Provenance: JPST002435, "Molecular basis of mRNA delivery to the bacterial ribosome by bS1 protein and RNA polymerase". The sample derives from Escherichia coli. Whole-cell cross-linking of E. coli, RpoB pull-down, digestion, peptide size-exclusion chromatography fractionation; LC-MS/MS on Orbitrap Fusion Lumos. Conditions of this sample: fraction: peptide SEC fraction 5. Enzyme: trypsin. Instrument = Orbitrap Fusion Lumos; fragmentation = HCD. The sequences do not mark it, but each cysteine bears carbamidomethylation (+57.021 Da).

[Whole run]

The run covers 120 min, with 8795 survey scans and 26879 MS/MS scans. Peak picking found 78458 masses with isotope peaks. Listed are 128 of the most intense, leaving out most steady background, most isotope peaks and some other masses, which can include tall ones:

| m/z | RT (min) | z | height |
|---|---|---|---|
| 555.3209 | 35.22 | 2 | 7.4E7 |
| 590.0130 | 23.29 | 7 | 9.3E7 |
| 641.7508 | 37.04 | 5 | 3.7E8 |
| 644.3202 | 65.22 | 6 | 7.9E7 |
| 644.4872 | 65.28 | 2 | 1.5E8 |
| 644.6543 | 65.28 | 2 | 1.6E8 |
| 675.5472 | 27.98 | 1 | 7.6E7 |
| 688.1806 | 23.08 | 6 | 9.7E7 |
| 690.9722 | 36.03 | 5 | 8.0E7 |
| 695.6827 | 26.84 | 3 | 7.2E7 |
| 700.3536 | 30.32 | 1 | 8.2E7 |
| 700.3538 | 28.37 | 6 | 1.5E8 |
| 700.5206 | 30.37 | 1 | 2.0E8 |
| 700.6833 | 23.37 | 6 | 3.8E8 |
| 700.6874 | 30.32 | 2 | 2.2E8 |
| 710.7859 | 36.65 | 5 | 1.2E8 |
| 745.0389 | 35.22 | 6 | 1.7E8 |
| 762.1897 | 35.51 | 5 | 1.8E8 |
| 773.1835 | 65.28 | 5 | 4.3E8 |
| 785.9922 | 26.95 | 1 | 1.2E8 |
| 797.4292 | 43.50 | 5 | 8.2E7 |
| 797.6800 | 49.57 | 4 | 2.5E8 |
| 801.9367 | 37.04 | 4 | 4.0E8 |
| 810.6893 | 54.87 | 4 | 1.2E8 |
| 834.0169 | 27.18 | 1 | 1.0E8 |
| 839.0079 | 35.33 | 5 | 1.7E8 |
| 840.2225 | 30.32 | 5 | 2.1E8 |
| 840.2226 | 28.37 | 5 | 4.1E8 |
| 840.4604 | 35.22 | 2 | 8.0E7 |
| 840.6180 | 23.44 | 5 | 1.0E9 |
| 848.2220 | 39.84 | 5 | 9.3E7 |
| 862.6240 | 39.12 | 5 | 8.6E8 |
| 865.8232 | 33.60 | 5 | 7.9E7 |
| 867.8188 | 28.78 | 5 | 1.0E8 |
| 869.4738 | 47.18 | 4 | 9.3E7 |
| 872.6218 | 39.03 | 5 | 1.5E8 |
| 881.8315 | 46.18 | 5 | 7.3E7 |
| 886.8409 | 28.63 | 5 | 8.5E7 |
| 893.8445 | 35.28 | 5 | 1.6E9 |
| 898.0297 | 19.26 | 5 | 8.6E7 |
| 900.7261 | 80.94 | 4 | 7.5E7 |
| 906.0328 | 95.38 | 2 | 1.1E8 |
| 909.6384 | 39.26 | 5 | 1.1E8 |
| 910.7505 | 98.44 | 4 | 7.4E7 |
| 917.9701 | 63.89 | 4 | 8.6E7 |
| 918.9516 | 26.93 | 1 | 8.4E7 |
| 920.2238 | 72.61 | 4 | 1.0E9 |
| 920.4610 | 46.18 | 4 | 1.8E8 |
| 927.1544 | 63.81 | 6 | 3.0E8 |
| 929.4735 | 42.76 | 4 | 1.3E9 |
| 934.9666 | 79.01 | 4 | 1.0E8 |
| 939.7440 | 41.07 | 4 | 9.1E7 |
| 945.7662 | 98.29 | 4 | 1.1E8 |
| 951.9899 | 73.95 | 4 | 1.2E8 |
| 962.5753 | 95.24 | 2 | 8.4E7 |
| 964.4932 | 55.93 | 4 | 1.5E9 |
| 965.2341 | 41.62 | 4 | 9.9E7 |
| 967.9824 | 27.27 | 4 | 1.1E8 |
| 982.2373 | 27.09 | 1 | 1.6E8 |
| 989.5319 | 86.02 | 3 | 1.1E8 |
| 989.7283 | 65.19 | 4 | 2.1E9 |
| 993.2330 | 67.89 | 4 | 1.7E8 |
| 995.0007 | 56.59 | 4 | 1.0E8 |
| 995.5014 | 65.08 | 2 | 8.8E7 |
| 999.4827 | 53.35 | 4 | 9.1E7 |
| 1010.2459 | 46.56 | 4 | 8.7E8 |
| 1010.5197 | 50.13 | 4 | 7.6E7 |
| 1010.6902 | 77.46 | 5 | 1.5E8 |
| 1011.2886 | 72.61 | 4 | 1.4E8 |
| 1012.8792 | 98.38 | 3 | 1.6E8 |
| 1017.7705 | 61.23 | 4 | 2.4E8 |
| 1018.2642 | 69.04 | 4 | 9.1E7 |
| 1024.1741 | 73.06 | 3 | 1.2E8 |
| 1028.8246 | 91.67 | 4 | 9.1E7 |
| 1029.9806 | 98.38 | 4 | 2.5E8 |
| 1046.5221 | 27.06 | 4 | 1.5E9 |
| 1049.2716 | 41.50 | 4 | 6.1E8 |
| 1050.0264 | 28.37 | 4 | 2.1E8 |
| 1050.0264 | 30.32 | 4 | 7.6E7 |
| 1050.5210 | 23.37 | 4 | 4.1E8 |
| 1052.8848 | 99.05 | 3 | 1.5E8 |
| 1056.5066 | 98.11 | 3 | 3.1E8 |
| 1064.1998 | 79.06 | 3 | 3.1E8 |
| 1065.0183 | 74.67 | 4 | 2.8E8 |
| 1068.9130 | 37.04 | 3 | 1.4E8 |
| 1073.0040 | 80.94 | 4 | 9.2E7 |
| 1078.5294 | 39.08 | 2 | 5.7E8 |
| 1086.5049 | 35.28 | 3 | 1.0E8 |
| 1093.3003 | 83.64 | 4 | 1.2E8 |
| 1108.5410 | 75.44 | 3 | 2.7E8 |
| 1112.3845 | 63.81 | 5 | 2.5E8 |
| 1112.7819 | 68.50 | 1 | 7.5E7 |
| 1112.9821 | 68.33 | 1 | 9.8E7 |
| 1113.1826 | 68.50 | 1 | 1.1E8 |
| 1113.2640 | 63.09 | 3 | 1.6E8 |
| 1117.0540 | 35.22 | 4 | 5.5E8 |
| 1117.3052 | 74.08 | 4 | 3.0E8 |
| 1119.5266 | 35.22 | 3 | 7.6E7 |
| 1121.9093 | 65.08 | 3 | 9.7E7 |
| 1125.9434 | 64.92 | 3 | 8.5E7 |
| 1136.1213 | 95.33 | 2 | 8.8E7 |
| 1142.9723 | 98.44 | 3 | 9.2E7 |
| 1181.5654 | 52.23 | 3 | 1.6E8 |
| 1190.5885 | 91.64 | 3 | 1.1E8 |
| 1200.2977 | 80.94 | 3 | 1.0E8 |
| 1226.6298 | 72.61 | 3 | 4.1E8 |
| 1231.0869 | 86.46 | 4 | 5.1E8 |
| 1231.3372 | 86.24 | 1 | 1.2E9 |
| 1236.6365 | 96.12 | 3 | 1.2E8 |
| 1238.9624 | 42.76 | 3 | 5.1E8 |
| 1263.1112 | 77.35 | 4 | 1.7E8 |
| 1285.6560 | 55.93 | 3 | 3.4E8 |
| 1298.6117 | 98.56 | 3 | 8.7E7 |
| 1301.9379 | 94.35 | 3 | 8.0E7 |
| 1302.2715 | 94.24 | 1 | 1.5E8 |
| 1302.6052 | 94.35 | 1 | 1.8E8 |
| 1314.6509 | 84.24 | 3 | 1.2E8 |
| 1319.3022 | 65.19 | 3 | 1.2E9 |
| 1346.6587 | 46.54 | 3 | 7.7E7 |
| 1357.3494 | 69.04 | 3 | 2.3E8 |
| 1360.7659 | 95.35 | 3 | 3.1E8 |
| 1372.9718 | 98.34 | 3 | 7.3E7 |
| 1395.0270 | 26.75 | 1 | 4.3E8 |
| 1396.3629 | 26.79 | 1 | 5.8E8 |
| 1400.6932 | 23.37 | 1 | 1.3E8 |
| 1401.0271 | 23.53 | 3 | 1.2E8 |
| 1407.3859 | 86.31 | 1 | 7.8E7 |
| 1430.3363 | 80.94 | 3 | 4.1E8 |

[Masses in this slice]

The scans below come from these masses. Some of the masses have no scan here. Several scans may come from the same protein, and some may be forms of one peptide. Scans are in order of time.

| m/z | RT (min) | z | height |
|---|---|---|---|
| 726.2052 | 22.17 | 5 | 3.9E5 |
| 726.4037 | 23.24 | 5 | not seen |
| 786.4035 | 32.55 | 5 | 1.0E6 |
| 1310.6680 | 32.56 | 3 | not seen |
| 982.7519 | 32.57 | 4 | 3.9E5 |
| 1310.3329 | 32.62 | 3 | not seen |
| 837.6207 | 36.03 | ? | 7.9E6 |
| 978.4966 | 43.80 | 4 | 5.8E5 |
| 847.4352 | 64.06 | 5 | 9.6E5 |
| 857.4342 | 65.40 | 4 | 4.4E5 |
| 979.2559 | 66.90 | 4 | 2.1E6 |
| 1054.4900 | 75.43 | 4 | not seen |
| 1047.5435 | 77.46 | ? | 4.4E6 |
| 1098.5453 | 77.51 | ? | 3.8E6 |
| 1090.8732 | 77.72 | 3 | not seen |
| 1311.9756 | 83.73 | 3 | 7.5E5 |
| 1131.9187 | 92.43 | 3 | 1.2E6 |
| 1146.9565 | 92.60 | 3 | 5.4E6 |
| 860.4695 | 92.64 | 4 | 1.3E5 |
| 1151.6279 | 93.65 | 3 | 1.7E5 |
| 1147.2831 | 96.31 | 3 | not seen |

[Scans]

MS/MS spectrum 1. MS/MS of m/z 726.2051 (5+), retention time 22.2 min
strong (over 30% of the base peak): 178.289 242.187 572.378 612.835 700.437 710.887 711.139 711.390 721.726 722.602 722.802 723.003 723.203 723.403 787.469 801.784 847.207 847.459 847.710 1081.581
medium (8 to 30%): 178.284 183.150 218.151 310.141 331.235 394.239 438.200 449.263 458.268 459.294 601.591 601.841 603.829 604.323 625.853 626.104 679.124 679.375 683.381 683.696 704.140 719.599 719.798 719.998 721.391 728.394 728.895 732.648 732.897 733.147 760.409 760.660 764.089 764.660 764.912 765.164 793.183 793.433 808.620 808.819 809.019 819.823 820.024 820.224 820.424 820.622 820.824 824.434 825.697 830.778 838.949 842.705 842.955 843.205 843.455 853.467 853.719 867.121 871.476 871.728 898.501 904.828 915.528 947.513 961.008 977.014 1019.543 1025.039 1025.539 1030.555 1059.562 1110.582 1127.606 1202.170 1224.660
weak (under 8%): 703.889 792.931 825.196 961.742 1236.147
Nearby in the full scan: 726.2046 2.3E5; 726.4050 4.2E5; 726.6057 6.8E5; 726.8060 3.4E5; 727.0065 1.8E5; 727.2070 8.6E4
Explained peaks:
218.151,y2+ +AK
331.235,y3+ +L
459.294,y4+ +Q
572.378,y5+ +I
700.437,y6+ +Q
787.469,y7+ +S
394.239,y7++
915.528,y8+ +Q
458.268,y8++
1030.555,y9+ +D
1127.606,y10+ +P
1224.660,y11+ +P
612.835,y11++
242.187,b2+ +LK
764.089,b19+++
1202.170,b20++ +L
801.784,b20+++
904.828,b23+++ +PPD
947.513,b24+++ +Q
898.501,y8-NH3+
449.263,y8-H2O++
1110.582,y10-NH3+
603.829,y11-H2O++
604.323,y11-NH3++
792.931,y14-H2O++
722.602,precursor-H2O^5
722.802,precursor-NH3^5
310.141,PPD internal
438.200,PPDQ internal
723.003,precursor-NH3^5 iso1
723.203,precursor-NH3^5 iso2
723.403,precursor-NH3^5 iso3
793.433,y14-H2O++ iso1
Assignment: LKPLELTQTHWVTLHNIHQLPPDQSQIQLAK
Posterior probability: 90%
Source protein: Transcriptional regulator SlyA (slyA, P0A8W3)

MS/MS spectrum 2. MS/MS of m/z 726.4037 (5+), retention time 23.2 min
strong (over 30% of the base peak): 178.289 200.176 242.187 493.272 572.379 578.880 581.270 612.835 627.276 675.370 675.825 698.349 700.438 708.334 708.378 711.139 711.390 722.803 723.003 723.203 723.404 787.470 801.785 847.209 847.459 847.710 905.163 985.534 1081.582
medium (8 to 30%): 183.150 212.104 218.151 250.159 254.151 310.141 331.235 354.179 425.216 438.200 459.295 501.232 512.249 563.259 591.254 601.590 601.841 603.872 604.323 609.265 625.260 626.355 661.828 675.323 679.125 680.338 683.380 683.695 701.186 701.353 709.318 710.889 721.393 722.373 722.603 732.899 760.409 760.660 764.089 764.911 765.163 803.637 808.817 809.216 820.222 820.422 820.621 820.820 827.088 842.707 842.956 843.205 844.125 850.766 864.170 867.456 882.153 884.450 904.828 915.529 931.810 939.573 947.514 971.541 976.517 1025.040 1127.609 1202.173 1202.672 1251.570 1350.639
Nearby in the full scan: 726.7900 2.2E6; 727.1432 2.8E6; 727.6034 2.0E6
Explained peaks:
218.151,y2+ +AK
331.235,y3+ +L
459.295,y4+ +Q
572.379,y5+ +I
700.438,y6+ +Q
787.470,y7+ +S
915.529,y8+ +Q
1127.609,y10+ +PD
612.835,y11++ +P
242.187,b2+ +LK
764.089,b19+++
1202.173,b20++ +L
801.785,b20+++
904.828,b23+++ +PPD
947.514,b24+++ +Q
976.517,b25+++ +S
604.323,y11-NH3++
722.603,precursor-H2O^5
722.803,precursor-NH3^5
310.141,PPD internal
438.200,PPDQ internal
723.003,precursor-NH3^5 iso1
723.203,precursor-NH3^5 iso2
723.404,precursor-NH3^5 iso3
905.163,b23+++ iso1
1202.672,b20++ iso1
Assignment: LKPLELTQTHWVTLHNIHQLPPDQSQIQLAK via the M+1 peak
Posterior probability: 75%
Other contenders: LKPLELTQTHWVTLHN(+0.98)IHQLPPDQSQIQLAK, probability 5%
Source protein: Transcriptional regulator SlyA (slyA, P0A8W3)

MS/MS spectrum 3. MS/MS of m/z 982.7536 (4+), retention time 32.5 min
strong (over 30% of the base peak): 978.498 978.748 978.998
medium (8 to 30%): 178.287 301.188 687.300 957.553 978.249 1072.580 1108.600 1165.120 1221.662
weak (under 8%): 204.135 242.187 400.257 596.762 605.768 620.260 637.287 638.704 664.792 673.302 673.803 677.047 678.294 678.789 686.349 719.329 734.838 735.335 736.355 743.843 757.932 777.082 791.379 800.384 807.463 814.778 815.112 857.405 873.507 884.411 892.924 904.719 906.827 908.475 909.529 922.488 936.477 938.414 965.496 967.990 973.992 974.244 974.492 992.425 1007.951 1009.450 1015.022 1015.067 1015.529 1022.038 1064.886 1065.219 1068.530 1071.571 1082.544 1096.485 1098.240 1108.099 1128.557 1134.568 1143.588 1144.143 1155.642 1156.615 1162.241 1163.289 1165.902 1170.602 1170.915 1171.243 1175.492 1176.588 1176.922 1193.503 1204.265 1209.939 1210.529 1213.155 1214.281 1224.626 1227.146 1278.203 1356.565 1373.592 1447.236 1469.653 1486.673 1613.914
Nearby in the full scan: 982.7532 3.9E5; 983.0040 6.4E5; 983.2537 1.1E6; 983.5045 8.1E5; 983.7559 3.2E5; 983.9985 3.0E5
Explained peaks:
204.135,y2+ +GK
301.188,y3+ +P
400.257,y4+ +V
1155.642,y12+
873.507,y17++
957.553,y19++ +PA
638.704,y19+++
1015.067,y20++ +D
677.047,y20+++
1072.580,y21++ +D
1108.099,y22++ +A
1165.120,y23++ +N
777.082,y23+++
1221.662,y24++ +L
814.778,y24+++
1278.203,y25++ +L
906.827,y26+++ +Y
1064.886,y31+++
1143.588,y33+++ +HV
936.477,y35++++ +QW
637.287,b5+
736.355,b6+ +V
938.414,b8+ +SD
1009.450,b9+ +A
1096.485,b10+ +S
1210.529,b11+ +N
605.768,b11++
1373.592,b12+ +Y
687.300,b12++
1486.673,b13+ +L
743.843,b13++
800.384,b14++ +L
857.405,b15++ +N
892.924,b16++ +A
1007.951,b18++ +DD
1176.922,b33+++
1209.939,b34+++ +V
1156.615,y23-NH3++
1213.155,y24-NH3++
620.260,b5-NH3+
719.329,b6-NH3+
992.425,b9-NH3+
1193.503,b11-NH3+
596.762,b11-H2O++
1356.565,b12-NH3+
678.294,b12-H2O++
678.789,b12-NH3++
1469.653,b13-NH3+
734.838,b13-H2O++
735.335,b13-NH3++
791.379,b14-H2O++
884.411,b16-NH3++
978.249,precursor-H2O++++
978.498,precursor-NH3++++
815.112,y24+++ iso1
978.748,precursor-NH3++++ iso1
978.998,precursor-NH3++++ iso2
1065.219,y31+++ iso1
1108.600,y22++ iso1
Assignment: QGQWHVSDASNYLLNADDPAHIALRPSATSLAQVPGK
Posterior probability: 99%
Source protein: D-alanine--D-alanine ligase A (ddlA, P0A6J9)

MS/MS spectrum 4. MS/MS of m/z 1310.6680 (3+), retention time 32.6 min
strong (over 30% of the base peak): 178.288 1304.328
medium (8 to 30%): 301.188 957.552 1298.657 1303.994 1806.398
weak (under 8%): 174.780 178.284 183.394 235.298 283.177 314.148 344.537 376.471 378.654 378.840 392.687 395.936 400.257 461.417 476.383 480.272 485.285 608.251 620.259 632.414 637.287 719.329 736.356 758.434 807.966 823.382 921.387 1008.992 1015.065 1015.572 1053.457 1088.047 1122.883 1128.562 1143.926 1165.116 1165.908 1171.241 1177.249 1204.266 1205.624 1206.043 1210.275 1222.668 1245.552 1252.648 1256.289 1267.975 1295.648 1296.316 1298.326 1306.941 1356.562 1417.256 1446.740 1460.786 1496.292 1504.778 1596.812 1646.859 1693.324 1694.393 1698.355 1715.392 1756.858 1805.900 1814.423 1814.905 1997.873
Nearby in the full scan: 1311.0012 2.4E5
Explained peaks:
301.188,y3+ +PGK
400.257,y4+ +V
957.552,y19++
1015.065,y20++ +D
1165.116,y23++ +NAD
1417.256,y27++
1460.786,y28++ +S
1496.292,y29++ +A
1646.859,y32++ +VSD
1715.392,y33++ +H
314.148,b3+ +QGQ
637.287,b5+ +WH
736.356,b6+ +V
823.382,b7+ +S
1814.905,b34++
283.177,y3-H2O+
620.259,b5-NH3+
719.329,b6-NH3+
921.387,b8-NH3+
1356.562,b12-H2O+
1997.873,b18-H2O+
1756.858,b33-NH3++
1805.900,b34-H2O++
1806.398,b34-NH3++
1304.328,precursor-H2O+++
1015.572,y20++ iso1
Assignment: QGQWHVSDASN(+0.98)YLLNADDPAHIALRPSATSLAQVPGK via the M+1 peak
Posterior probability: 75%
Other contenders: QGQWHVSDASNYLLN(+0.98)ADDPAHIALRPSATSLAQVPGK via the M+1 peak, probability 15%
Source protein: D-alanine--D-alanine ligase A (ddlA, P0A6J9)

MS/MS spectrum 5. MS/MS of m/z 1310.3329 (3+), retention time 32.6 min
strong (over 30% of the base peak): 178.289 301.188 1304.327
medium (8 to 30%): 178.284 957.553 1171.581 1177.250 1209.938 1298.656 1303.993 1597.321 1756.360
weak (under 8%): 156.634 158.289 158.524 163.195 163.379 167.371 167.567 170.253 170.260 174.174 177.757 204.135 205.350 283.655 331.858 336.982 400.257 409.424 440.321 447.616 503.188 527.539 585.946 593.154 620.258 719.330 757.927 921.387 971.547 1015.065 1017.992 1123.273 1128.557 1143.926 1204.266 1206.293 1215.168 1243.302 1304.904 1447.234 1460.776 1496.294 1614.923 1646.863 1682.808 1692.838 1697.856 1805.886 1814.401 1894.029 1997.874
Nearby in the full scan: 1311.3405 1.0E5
Explained peaks:
204.135,y2+ +GK
301.188,y3+ +P
400.257,y4+ +V
971.547,y10+
957.553,y19++
1015.065,y20++ +D
1460.776,y28++
1496.294,y29++ +A
1597.321,y31++ +SD
1646.863,y32++ +V
620.258,b5-NH3+
719.330,b6-NH3+
921.387,b8-NH3+
1997.874,b18-H2O+
1692.838,b32-NH3++
1756.360,b33-H2O++
1805.886,b34-H2O++
1304.327,precursor-H2O+++
Assignment: QGQWHVSDASN(+0.98)YLLNADDPAHIALRPSATSLAQVPGK
Posterior probability: 45%
Other contenders: QGQWHVSDASNYLLN(+0.98)ADDPAHIALRPSATSLAQVPGK, probability 40%
The site of the modification is ambiguous.
Source protein: D-alanine--D-alanine ligase A (ddlA, P0A6J9), if the peptide is right

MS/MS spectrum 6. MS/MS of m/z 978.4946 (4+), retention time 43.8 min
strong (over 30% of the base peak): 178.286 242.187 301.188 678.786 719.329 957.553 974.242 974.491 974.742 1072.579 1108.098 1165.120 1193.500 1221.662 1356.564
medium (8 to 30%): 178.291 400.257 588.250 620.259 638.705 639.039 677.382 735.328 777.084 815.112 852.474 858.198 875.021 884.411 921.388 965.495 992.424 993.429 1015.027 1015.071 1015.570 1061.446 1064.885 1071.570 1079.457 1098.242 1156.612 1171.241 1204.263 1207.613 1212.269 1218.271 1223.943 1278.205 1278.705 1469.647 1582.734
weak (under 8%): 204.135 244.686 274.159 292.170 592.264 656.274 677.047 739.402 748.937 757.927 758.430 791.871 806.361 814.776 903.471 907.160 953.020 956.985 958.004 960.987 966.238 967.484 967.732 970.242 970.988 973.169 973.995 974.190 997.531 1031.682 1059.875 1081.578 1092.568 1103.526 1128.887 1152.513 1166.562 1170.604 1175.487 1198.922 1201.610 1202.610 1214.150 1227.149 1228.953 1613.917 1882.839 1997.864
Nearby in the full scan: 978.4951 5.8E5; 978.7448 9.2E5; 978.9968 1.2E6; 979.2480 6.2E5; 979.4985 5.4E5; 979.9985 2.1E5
Relative to scan 3, the neutral mass is about 17.04 Da lighter. Recurring here: that scan's y21++, y22++, y23++, y23+++, y24++, y24+++, y25++ and y31+++. Shifted by that mass: that scan's b5+ to 620.259, b6+ to 719.329, b8+ to 921.388, b9+ to 992.424, b10+ to 1079.457.
Explained peaks:
204.135,y2+ +GK
301.188,y3+ +P
400.257,y4+ +V
957.553,y19++
638.705,y19+++
1015.071,y20++ +D
677.047,y20+++
1072.579,y21++ +D
1108.098,y22++ +A
1165.120,y23++ +N
777.084,y23+++
1221.662,y24++ +L
814.776,y24+++
1278.205,y25++ +L
852.474,y25+++
997.531,y29+++
1064.885,y31+++ +SD
620.259,b5+
719.329,b6+ +V
806.361,b7+ +S
921.388,b8+ +D
992.424,b9+ +A
1079.457,b10+ +S
1193.500,b11+ +N
1356.564,b12+ +Y
678.786,b12++
1469.647,b13+ +L
735.328,b13++
1582.734,b14+ +L
791.871,b14++
884.411,b16++ +NA
1882.839,b17+ +D
1997.864,b18+ +D
1171.241,b33+++
1204.263,b34+++ +V
1156.612,y23-NH3++
1061.446,b10-H2O+
1175.487,b11-H2O+
588.250,b11-H2O++
592.264,a5+
973.995,precursor-H2O++++
974.242,precursor-NH3++++
639.039,y19+++ iso1
677.382,y20+++ iso1
974.491,precursor-NH3++++ iso1
974.742,precursor-NH3++++ iso2
993.429,b9+ iso1
1015.570,y20++ iso1
1278.705,y25++ iso1
Assignment: (-17.03)-QGQWHVSDASNYLLNADDPAHIALRPSATSLAQVPGK
Posterior probability: 90%
Source protein: D-alanine--D-alanine ligase A (ddlA, P0A6J9)

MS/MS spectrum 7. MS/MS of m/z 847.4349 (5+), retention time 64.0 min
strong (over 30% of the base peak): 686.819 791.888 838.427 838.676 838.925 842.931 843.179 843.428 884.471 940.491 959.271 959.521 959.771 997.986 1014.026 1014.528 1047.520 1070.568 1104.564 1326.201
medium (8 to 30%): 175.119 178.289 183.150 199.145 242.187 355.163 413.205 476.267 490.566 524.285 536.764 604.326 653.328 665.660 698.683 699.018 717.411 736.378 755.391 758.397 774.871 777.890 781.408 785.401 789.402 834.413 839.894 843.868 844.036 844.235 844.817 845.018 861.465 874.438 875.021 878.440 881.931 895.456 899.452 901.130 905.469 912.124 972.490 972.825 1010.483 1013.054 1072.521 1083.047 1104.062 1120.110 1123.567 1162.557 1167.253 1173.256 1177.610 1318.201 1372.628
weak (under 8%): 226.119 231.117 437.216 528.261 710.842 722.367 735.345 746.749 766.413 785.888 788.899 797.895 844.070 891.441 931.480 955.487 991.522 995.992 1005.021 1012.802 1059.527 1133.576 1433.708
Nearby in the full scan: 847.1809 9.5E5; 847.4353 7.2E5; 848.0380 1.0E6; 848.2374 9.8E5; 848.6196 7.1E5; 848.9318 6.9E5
Explained peaks:
175.119,y1+ +R
476.267,y4+ +GML
604.326,y5+ +Q
717.411,y6+ +L
861.465,y8+ +GS
1162.557,y11+ +GED
1433.708,y14+ +GTL
785.888,y15++ +H
940.491,y18++ +PIV
1014.026,y19++ +F
1070.568,y20++ +I
1120.110,y21++ +V
1326.201,y25++
884.471,y25+++
758.397,b6+
437.216,b7++ +D
1072.521,b9+ +AQ
536.764,b9++
1372.628,b12+ +N(+0.98)GQ
686.819,b12++
735.345,b13++ +P
490.566,b13+++
791.888,b14++ +L
528.261,b14+++
997.986,b18++
665.660,b18+++
1047.520,b19++ +V
698.683,b19+++
1104.062,b20++ +I
736.378,b20+++
785.401,b21+++ +F
1005.021,y19-H2O++
881.931,b16-H2O++
844.036,precursor-NH3^5
413.205,PTVD internal
699.018,b19+++ iso1
844.235,precursor-NH3^5 iso1
1014.528,y19++ iso1
1104.564,b20++ iso1
Assignment: HEHQLIDAQN(+0.98)GQPLPTVDVIFPIVHGTLGEDGSLQGMLR
Posterior probability: 80%
Other contenders: HEHQLIDAQNGQ(+0.98)PLPTVDVIFPIVHGTLGEDGSLQGMLR, probability 5%
The site of the modification is ambiguous.
Source protein: D-alanine--D-alanine ligase A (ddlA, P0A6J9)

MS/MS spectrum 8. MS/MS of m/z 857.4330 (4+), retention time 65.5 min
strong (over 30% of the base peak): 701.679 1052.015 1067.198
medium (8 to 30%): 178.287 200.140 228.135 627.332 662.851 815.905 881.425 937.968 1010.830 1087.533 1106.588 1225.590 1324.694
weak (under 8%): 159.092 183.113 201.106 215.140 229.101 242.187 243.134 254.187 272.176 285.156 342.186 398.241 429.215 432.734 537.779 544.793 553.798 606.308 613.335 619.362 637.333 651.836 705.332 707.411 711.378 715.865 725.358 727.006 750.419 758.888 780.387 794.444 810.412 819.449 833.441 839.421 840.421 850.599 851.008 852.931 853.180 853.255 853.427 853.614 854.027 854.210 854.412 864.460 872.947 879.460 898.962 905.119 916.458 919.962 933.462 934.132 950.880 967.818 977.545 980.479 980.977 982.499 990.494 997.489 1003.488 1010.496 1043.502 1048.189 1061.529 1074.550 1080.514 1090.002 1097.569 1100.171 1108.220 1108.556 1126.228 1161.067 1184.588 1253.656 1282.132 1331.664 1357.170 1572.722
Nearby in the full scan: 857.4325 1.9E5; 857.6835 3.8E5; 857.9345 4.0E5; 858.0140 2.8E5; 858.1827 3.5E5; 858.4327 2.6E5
Explained peaks:
1074.550,y9+
537.779,y9++
651.836,y11++ +LD
715.865,y12++ +Q
780.387,y13++ +E
815.905,y14++ +A
881.425,y15++ +M
937.968,y16++ +L
1003.488,y17++ +M
1052.015,y18++ +P
701.679,y18+++
1087.533,y19++ +A
725.358,y19+++
1161.067,y20++ +F
1225.590,y21++ +E
1282.132,y22++ +I
1331.664,y23++ +V
1010.496,y26+++ +ETH
1048.189,y27+++ +I
1067.198,y28+++ +G
228.135,b2+ +NL
285.156,b3+ +G
398.241,b4+ +I
864.460,b8+
432.734,b8++
977.545,b9+ +I
1106.588,b10+ +E
553.798,b10++
1253.656,b11+ +F
627.332,b11++
1324.694,b12+ +A
662.851,b12++
711.378,b13++ +P
833.441,b15++ +ML
898.962,b16++ +M
1043.502,y18-NH3++
544.793,b10-H2O++
990.494,b18-NH3++
200.140,a2+
852.931,precursor-H2O++++
853.180,precursor-NH3++++
201.106,PM-CO internal
215.140,IE-CO internal
229.101,PM internal
243.134,IE internal
342.186,PML internal
853.427,precursor-NH3++++ iso1
1010.830,y26+++ iso1
Assignment: NLGIETHVIEFAPMLMAEQLDQMGGEQLRR
Posterior probability: 99%
Source protein: Nitrite reductase (NADH) large subunit (nirB, P08201)

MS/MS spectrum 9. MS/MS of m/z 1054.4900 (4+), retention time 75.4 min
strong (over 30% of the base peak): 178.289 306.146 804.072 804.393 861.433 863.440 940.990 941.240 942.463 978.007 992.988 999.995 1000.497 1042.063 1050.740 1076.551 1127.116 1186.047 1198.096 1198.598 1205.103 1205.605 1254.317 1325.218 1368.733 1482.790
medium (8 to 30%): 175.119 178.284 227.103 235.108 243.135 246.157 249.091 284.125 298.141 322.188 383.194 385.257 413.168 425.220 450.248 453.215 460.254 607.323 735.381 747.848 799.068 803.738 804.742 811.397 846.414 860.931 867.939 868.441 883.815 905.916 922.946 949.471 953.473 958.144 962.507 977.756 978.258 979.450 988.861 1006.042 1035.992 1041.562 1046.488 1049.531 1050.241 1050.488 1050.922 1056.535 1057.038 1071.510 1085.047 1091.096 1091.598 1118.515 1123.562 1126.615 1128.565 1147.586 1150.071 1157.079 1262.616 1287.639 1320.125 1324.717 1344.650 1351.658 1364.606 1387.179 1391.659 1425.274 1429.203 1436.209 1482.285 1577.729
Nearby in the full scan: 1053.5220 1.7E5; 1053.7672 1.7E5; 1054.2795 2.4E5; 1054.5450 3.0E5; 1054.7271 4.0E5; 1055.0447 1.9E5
Explained peaks:
460.254,y4+
607.323,y5+ +F
735.381,y6+ +Q
863.440,y7+ +Q
962.507,y8+ +V
1076.551,y9+ +N
1147.586,y10+ +A
1262.616,y11+ +D
1391.659,y12+ +E
1577.729,y14+ +DA
922.946,y17++ +PGI
249.091,b2+ +TM(+15.99)
905.916,b16++
979.450,b17++ +F
1035.992,b18++ +L
1071.510,b19++ +A
1186.047,b21++ +DN
846.414,y7-NH3+
1050.241,precursor-NH3++++
1050.488,precursor-NH3++++ iso1
1050.740,precursor-NH3++++ iso2
Assignment: TM(+15.99)YATLEEAIDAAREEFLADNPGIDAEDANVQQFNAQK
Posterior probability: 90%
Source protein: Acidic protein MsyB (msyB, P25738)

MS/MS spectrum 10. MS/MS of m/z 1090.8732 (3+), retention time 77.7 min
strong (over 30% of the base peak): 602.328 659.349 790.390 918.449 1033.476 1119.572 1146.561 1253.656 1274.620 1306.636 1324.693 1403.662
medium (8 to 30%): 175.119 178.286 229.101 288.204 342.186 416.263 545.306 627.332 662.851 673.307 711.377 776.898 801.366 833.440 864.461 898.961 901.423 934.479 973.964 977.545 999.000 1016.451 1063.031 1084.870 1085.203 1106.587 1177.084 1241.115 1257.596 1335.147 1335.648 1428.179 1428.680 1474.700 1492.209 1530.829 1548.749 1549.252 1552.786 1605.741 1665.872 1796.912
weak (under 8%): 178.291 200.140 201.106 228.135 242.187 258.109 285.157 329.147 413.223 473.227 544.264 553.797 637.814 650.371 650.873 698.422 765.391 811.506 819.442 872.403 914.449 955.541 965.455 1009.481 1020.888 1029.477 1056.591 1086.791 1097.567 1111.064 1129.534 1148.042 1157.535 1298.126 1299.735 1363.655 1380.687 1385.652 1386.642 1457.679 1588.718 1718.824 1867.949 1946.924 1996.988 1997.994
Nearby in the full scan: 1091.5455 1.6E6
Against scan 8, the neutral mass is about 156.11 Da lighter. Recurring here: that scan's b10++, b11+, b11++, b12+, b12++, b13++, b15++ and b16++. Shifted by that mass, divided by the ion's charge: scan 8's y9+ to 918.449 (y8+ here), y12++ to 637.814 (y11++ here), y18++ to 973.964 (y17++ here), y19++ to 1009.481 (y18++ here).
Explained peaks:
175.119,y1+ +R
288.204,y2+ +L
416.263,y3+ +Q
545.306,y4+ +E
602.328,y5+ +G
659.349,y6+ +G
790.390,y7+ +M
918.449,y8+ +Q
1033.476,y9+ +D
1146.561,y10+ +L
1274.620,y11+ +Q
637.814,y11++
1403.662,y12+ +E
1474.700,y13+ +A
1605.741,y14+ +M
1718.824,y15+ +L
1946.924,y17+ +PM
973.964,y17++
1009.481,y18++ +A
228.135,b2+ +NL
285.157,b3+ +G
765.391,b7+
864.461,b8+ +V
977.545,b9+ +I
1106.587,b10+ +E
553.797,b10++
1253.656,b11+ +F
627.332,b11++
1324.693,b12+ +A
662.851,b12++
711.377,b13++ +P
1552.786,b14+ +M
776.898,b14++
1665.872,b15+ +L
833.440,b15++
1796.912,b16+ +M
898.961,b16++
1867.949,b17+ +A
934.479,b17++
1996.988,b18+ +E
999.000,b18++
1063.031,b19++ +Q
1119.572,b20++ +L
1177.084,b21++ +D
1241.115,b22++ +Q
1306.636,b23++ +M
1335.147,b24++ +G
1363.655,b25++ +G
1428.179,b26++ +E
1492.209,b27++ +Q
1548.749,b28++ +L
901.423,y8-NH3+
1016.451,y9-NH3+
1129.534,y10-NH3+
1257.596,y11-NH3+
1385.652,y12-H2O+
1386.642,y12-NH3+
1457.679,y13-NH3+
1588.718,y14-NH3+
965.455,y17-NH3++
1428.680,y25-NH3++
1111.064,b20-NH3++
1298.126,b23-NH3++
200.140,a2+
1084.870,precursor-H2O+++
1085.203,precursor-NH3+++
201.106,PM-CO internal
229.101,PM internal
258.109,EQ internal
329.147,AEQ internal
342.186,PML internal
413.223,APML internal
473.227,PMLM internal
544.264,PMLMA internal
673.307,PMLMAE internal
1335.648,b24++ iso1
1549.252,b28++ iso1
1997.994,b18+ iso1
Assignment: NLGIETHVIEFAPMLMAEQLDQMGGEQLR
Posterior probability: 99%
Source protein: Nitrite reductase (NADH) large subunit (nirB, P08201)

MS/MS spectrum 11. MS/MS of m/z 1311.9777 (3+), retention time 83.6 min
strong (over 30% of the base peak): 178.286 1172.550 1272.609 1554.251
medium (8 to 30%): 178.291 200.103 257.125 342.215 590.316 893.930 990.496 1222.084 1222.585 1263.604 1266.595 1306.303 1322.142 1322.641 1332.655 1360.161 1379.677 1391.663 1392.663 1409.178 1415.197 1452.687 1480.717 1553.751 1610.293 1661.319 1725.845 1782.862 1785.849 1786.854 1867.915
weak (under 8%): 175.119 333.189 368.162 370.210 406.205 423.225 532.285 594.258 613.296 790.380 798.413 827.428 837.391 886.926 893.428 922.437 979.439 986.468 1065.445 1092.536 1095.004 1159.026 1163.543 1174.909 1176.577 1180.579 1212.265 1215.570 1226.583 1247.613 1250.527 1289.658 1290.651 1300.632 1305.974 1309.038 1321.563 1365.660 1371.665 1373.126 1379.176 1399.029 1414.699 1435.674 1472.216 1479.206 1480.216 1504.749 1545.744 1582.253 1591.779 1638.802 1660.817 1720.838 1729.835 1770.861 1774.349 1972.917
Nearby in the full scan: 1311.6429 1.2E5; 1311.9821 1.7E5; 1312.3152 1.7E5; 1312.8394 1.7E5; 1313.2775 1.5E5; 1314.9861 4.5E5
Explained peaks:
175.119,y1+ +R
406.205,y4+ +GSS
837.391,y8+
1263.604,y12+
1391.663,y13+ +Q
1504.749,y14+ +I
1591.779,y15+ +S
986.468,y18++ +ENH
1322.142,y24++
1371.665,y25++ +V
1480.717,y27++ +M(+15.99)A
1554.251,y28++ +F
1661.319,y30++ +TL
1725.845,y31++ +E
1782.862,y32++ +N
1867.915,y34++ +GI
200.103,b2+ +AQ
257.125,b3+ +G
370.210,b4+ +I
613.296,b6+ +NE
827.428,b8+ +TL
1545.744,y28-NH3++
1774.349,y32-NH3++
342.215,a4+
1305.974,precursor-H2O+++
1306.303,precursor-NH3+++
1322.641,y24++ iso1
1392.663,y13+ iso1
Assignment: AQGINETLFM(+15.99)AVITLESQENHSIQPSELSCALGSSR
Posterior probability: 60%
Other contenders: AQGINETLFMAVITLESQENH(+15.99)SIQPSELSCALGSSR, probability 10%
The site of the modification is ambiguous.

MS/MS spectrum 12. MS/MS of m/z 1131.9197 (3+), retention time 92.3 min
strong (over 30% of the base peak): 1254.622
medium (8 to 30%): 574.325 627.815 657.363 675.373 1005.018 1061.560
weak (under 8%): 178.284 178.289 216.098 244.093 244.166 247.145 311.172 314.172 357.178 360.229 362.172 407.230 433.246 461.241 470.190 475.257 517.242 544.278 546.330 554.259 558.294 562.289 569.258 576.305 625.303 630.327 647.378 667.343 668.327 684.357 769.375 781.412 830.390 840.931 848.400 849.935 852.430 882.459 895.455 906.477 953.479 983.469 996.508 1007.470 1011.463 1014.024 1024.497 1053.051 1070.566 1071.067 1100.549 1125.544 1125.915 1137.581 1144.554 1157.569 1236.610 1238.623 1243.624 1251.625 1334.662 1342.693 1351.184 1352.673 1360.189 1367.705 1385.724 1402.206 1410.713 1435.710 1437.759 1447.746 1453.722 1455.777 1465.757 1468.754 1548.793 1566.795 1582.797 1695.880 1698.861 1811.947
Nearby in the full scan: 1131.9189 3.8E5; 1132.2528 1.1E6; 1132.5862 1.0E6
Explained peaks:
244.166,y2+ +PK
407.230,y3+ +Y
625.303,y5+ +SM
852.430,y7+ +NI
953.479,y8+ +T
1100.549,y9+ +F
1157.569,y10+ +G
1254.622,y11+ +P
627.815,y11++
1367.705,y12+ +L
684.357,y12++
1468.754,y13+ +T
1582.797,y14+ +N
1695.880,y15+ +I
1360.189,y24++
1410.713,y25++ +T
314.172,b3+ +VDV
461.241,b4+ +F
574.325,b5+ +L
675.373,b6+ +T
1144.554,b10+
1243.624,b11+ +V
1342.693,b12+ +V
1455.777,b13+ +I
1698.861,b15+ +NE
1811.947,b16+ +I
1236.610,y11-H2O+
1238.623,y22-NH3++
1351.184,y24-H2O++
1402.206,y25-NH3++
657.363,b6-H2O+
1437.759,b13-H2O+
433.246,a4+
546.330,a5+
647.378,a6+
1125.915,precursor-H2O+++
216.098,NT internal
244.093,EN internal
247.145,VF internal
357.178,INE internal
360.229,VFL internal
362.172,DVF internal
470.190,PENE internal
475.257,DVFL internal
517.242,PGFTN internal
569.258,PENEV internal
630.327,PGFTNI internal
668.327,PENEVV internal
Assignment: VDVFLTPENEVVINEINTLPGFTNISMYPK
Posterior probability: 99%
Source protein: D-alanine--D-alanine ligase A (ddlA, P0A6J9)

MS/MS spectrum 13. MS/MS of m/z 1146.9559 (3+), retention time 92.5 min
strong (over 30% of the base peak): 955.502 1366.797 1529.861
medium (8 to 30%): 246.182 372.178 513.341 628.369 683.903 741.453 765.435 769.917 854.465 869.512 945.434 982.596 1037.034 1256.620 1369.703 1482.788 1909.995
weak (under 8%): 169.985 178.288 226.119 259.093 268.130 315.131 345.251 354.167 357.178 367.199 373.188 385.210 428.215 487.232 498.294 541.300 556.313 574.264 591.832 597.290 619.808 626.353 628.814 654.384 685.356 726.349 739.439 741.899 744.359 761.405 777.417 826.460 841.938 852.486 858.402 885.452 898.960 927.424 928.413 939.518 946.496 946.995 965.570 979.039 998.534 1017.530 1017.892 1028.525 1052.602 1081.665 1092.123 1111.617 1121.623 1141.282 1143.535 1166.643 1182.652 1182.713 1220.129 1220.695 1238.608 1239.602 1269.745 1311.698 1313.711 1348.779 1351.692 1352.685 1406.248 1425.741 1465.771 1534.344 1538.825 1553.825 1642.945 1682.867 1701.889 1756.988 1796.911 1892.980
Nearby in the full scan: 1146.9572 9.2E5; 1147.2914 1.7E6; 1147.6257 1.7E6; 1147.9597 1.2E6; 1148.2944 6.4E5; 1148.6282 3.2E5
Explained peaks:
246.182,y2+ +VK
345.251,y3+ +V
513.341,y5+ +PA
628.369,y6+ +D
741.453,y7+ +L
869.512,y8+ +Q
982.596,y9+ +L
1081.665,y10+ +V
1182.713,y11+ +T
1269.745,y12+ +S
1366.797,y13+ +P
683.903,y13++
1529.861,y14+ +Y
765.435,y14++
1642.945,y15+ +I
1756.988,y16+ +N
979.039,y18++ +AE
1092.123,y20++ +LL
1534.344,y28++
259.093,b2+ +EE
372.178,b3+ +L
597.290,b5+ +PQ
744.359,b6+ +F
858.402,b7+ +N
945.434,b8+ +S
1143.535,b10+ +PT
1256.620,b11+ +I
1369.703,b12+ +L
1482.788,b13+ +L
1553.825,b14+ +A
1682.867,b15+ +E
1796.911,b16+ +N
1909.995,b17+ +I
852.486,y8-NH3+
965.570,y9-NH3+
1348.779,y13-H2O+
354.167,b3-H2O+
726.349,b6-H2O+
927.424,b8-H2O+
928.413,b8-NH3+
1238.608,b11-H2O+
1239.602,b11-NH3+
1351.692,b12-H2O+
1352.685,b12-NH3+
1465.771,b13-NH3+
1892.980,b17-NH3+
1141.282,precursor-NH3+++
226.119,PQ internal
315.131,AEN internal
357.178,ENI internal
373.188,PQF internal
385.210,PSTV internal
428.215,LAEN internal
487.232,PQFN internal
498.294,PSTVL internal
574.264,PQFNS internal
626.353,PSTVLQ internal
Assignment: EELPQFNSPTILLAENIYPSTVLQLDPAVVK
Posterior probability: 99%
Source protein: PEP-dependent dihydroxyacetone kinase, phosphoryl donor subunit DhaM (dhaM, P37349)

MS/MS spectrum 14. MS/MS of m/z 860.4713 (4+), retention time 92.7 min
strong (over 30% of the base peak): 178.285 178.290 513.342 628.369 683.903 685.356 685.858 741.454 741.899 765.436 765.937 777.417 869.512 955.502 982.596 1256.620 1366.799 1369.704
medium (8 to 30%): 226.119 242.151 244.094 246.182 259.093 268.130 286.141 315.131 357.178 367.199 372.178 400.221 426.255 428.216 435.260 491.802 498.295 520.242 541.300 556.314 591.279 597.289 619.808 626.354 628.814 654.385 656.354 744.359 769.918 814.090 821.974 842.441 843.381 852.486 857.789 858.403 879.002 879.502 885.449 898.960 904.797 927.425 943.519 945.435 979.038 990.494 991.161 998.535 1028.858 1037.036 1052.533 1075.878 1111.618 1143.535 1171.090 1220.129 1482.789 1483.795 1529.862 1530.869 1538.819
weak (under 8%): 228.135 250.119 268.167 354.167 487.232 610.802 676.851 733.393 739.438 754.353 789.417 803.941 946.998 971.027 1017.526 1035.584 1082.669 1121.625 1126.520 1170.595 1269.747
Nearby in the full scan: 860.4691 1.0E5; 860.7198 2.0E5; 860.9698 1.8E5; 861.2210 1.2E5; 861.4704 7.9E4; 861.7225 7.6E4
Same neutral mass as scan 13, at another charge and at about the same time. Shared peaks include that scan's y8+, y9+, y12+, y13+, y13++, y14+, y14++ and y18++.
Explained peaks:
246.182,y2+ +VK
513.342,y5+ +PAV
628.369,y6+ +D
741.454,y7+ +L
869.512,y8+ +Q
435.260,y8++
982.596,y9+ +L
491.802,y9++
1269.747,y12+ +STV
1366.799,y13+ +P
683.903,y13++
1529.862,y14+ +Y
765.436,y14++
821.974,y15++ +I
879.002,y16++ +N
943.519,y17++ +E
979.038,y18++ +A
1035.584,y19++ +L
259.093,b2+ +EE
372.178,b3+ +L
597.289,b5+ +PQ
744.359,b6+ +F
858.403,b7+ +N
945.435,b8+ +S
1143.535,b10+ +PT
1256.620,b11+ +I
1369.704,b12+ +L
1482.789,b13+ +L
852.486,y8-NH3+
426.255,y8-H2O++
354.167,b3-H2O+
927.425,b8-H2O+
226.119,PQ internal
228.135,NI internal
242.151,LQ internal
244.094,EN internal
268.130,SPT-H2O internal
268.167,PAV internal
286.141,SPT internal
315.131,AEN internal
357.178,ENI internal
428.216,LAEN internal
487.232,PQFN internal
498.295,PSTVL internal
520.242,ENIY internal
626.354,PSTVLQ internal
765.937,y14++ iso1
879.502,y16++ iso1
1483.795,b13+ iso1
1530.869,y14+ iso1
Assignment: EELPQFNSPTILLAENIYPSTVLQLDPAVVK
Posterior probability: 99%
Source protein: PEP-dependent dihydroxyacetone kinase, phosphoryl donor subunit DhaM (dhaM, P37349)

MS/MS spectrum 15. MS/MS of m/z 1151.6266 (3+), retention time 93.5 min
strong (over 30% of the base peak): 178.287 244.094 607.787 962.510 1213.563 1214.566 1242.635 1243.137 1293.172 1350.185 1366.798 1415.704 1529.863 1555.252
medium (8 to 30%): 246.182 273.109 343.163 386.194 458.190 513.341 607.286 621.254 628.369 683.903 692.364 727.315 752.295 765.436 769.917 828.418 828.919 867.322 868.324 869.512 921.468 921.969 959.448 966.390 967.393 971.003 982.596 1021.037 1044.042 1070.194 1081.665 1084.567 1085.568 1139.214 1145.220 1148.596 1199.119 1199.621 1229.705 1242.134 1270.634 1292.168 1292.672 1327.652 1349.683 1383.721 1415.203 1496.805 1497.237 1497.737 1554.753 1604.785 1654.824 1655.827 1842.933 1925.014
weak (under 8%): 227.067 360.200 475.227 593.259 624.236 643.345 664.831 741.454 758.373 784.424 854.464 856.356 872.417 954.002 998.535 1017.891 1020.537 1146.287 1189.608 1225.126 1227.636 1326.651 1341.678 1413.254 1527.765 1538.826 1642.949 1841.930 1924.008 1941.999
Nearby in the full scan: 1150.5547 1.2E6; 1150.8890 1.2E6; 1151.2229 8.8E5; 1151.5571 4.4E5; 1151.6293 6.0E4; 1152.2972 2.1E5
Explained peaks:
246.182,y2+ +VK
513.341,y5+ +PAV
628.369,y6+ +D
741.454,y7+ +L
869.512,y8+ +Q
982.596,y9+ +L
1081.665,y10+ +V
1366.798,y13+ +PST
683.903,y13++
1529.863,y14+ +Y
765.436,y14++
1642.949,y15+ +I
273.109,b2+ +E(+14.02)E
386.194,b3+ +L
758.373,b6+ +PQF
872.417,b7+ +N
959.448,b8+ +S
1270.634,b11+ +PTI
1383.721,b12+ +L
1496.805,b13+ +L
1924.008,b17+
1242.635,a11+
1925.014,b17+ iso1
Assignment: E(+14.02)ELPQFNSPTILLAENIYPSTVLQLDPAVVK
Posterior probability: 45%
Other contenders: EE(+14.02)LPQFNSPTILLAENIYPSTVLQLDPAVVK, probability 45%
The site of the modification is ambiguous.
Source protein: PEP-dependent dihydroxyacetone kinase, phosphoryl donor subunit DhaM (dhaM, P37349)

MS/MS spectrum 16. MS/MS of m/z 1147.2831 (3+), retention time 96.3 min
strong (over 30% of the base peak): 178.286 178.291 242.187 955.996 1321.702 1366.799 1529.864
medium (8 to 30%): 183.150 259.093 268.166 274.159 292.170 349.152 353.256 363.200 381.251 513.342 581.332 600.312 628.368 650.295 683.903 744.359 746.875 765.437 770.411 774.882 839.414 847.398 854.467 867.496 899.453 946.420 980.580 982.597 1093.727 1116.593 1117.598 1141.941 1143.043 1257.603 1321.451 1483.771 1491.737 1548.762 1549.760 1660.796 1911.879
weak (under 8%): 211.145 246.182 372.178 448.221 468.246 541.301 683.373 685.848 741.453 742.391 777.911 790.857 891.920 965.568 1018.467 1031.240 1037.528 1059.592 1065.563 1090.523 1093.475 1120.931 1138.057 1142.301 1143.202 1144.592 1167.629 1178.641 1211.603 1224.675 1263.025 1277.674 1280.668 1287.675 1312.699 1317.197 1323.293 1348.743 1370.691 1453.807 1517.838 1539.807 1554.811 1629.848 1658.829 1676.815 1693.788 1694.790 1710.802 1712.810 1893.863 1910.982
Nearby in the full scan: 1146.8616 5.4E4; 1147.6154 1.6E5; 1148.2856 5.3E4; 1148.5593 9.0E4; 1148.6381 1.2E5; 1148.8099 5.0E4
Relative to scan 14, this peptide measures about 0.97 Da heavier. Recurring here: that scan's y5+, y6+, y7+, y9+, y13+, y13++, y14+ and y14++. Moved by the same mass: scan 14's b8+ to 946.420, b11+ to 1257.603, b12+ to 1370.691, b13+ to 1483.771.
Explained peaks:
246.182,y2+ +VK
513.342,y5+ +PAV
628.368,y6+ +D
741.453,y7+ +L
982.597,y9+ +LQ
1366.799,y13+
683.903,y13++
1529.864,y14+ +Y
765.437,y14++
1348.743,y25++
259.093,b2+ +EE
372.178,b3+ +L
744.359,b6+ +PQF
946.420,b8+ +N(+0.98)S
1257.603,b11+ +PTI
1370.691,b12+ +L
1483.771,b13+ +L
1554.811,b14+ +A
1910.982,b17+ +ENI
965.568,y9-NH3+
268.166,PAV internal
468.246,ELPQ internal
Assignment: EELPQFN(+0.98)SPTILLAENIYPSTVLQLDPAVVK
Posterior probability: 95%
Source protein: PEP-dependent dihydroxyacetone kinase, phosphoryl donor subunit DhaM (dhaM, P37349)

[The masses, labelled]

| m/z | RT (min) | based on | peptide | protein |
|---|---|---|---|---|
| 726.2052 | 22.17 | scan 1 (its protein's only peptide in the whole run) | LKPLELTQTHWVTLHNIHQLPPDQSQIQLAK | slyA (rests on one peptide) |
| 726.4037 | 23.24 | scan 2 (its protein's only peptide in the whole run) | LKPLELTQTHWVTLHNIHQLPPDQSQIQLAK via the M+1 peak (modification uncertain) | slyA (rests on one peptide) |
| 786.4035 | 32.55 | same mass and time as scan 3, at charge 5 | QGQWHVSDASNYLLNADDPAHIALRPSATSLAQVPGK | ddlA |
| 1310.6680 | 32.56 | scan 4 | QGQWHVSDASN(+0.98)YLLNADDPAHIALRPSATSLAQVPGK via the M+1 peak (uncertain) | ddlA |
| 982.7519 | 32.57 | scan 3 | QGQWHVSDASNYLLNADDPAHIALRPSATSLAQVPGK | ddlA |
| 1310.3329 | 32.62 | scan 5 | QGQWHVSDASN(+0.98)YLLNADDPAHIALRPSATSLAQVPGK (only a guess) | ddlA, if the peptide is right |
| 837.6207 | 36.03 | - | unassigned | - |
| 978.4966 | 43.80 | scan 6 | (-17.03)-QGQWHVSDASNYLLNADDPAHIALRPSATSLAQVPGK | ddlA |
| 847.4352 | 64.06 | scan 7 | HEHQLIDAQN(+0.98)GQPLPTVDVIFPIVHGTLGEDGSLQGMLR (site uncertain) | ddlA |
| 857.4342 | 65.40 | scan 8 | NLGIETHVIEFAPMLMAEQLDQMGGEQLRR | nirB |
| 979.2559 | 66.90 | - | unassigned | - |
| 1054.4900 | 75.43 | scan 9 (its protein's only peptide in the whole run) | TM(+15.99)YATLEEAIDAAREEFLADNPGIDAEDANVQQFNAQK | msyB (rests on one peptide) |
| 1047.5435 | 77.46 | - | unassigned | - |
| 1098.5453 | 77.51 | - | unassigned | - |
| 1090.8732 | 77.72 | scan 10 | NLGIETHVIEFAPMLMAEQLDQMGGEQLR | nirB |
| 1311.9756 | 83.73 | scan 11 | AQGINETLFM(+15.99)AVITLESQENHSIQPSELSCALGSSR (uncertain) | - |
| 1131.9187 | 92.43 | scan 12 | VDVFLTPENEVVINEINTLPGFTNISMYPK | ddlA |
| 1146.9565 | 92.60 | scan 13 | EELPQFNSPTILLAENIYPSTVLQLDPAVVK | dhaM |
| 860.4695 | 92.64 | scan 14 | EELPQFNSPTILLAENIYPSTVLQLDPAVVK | dhaM |
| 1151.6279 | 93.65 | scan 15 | E(+14.02)ELPQFNSPTILLAENIYPSTVLQLDPAVVK (site uncertain) | dhaM |
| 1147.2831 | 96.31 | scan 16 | EELPQFN(+0.98)SPTILLAENIYPSTVLQLDPAVVK | dhaM |

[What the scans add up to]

- Scans 3, 4, 6, 7 and 12: 3 peptides of D-alanine--D-alanine ligase A (ddlA, P0A6J9). These scans cover residues 46-121 and 301-330 of its 364 residues. Scan 5 may belong here too.
- Scans 8 and 10: 2 peptides of Nitrite reductase (NADH) large subunit (nirB, P08201). These scans cover residues 166-195 of its 847 residues.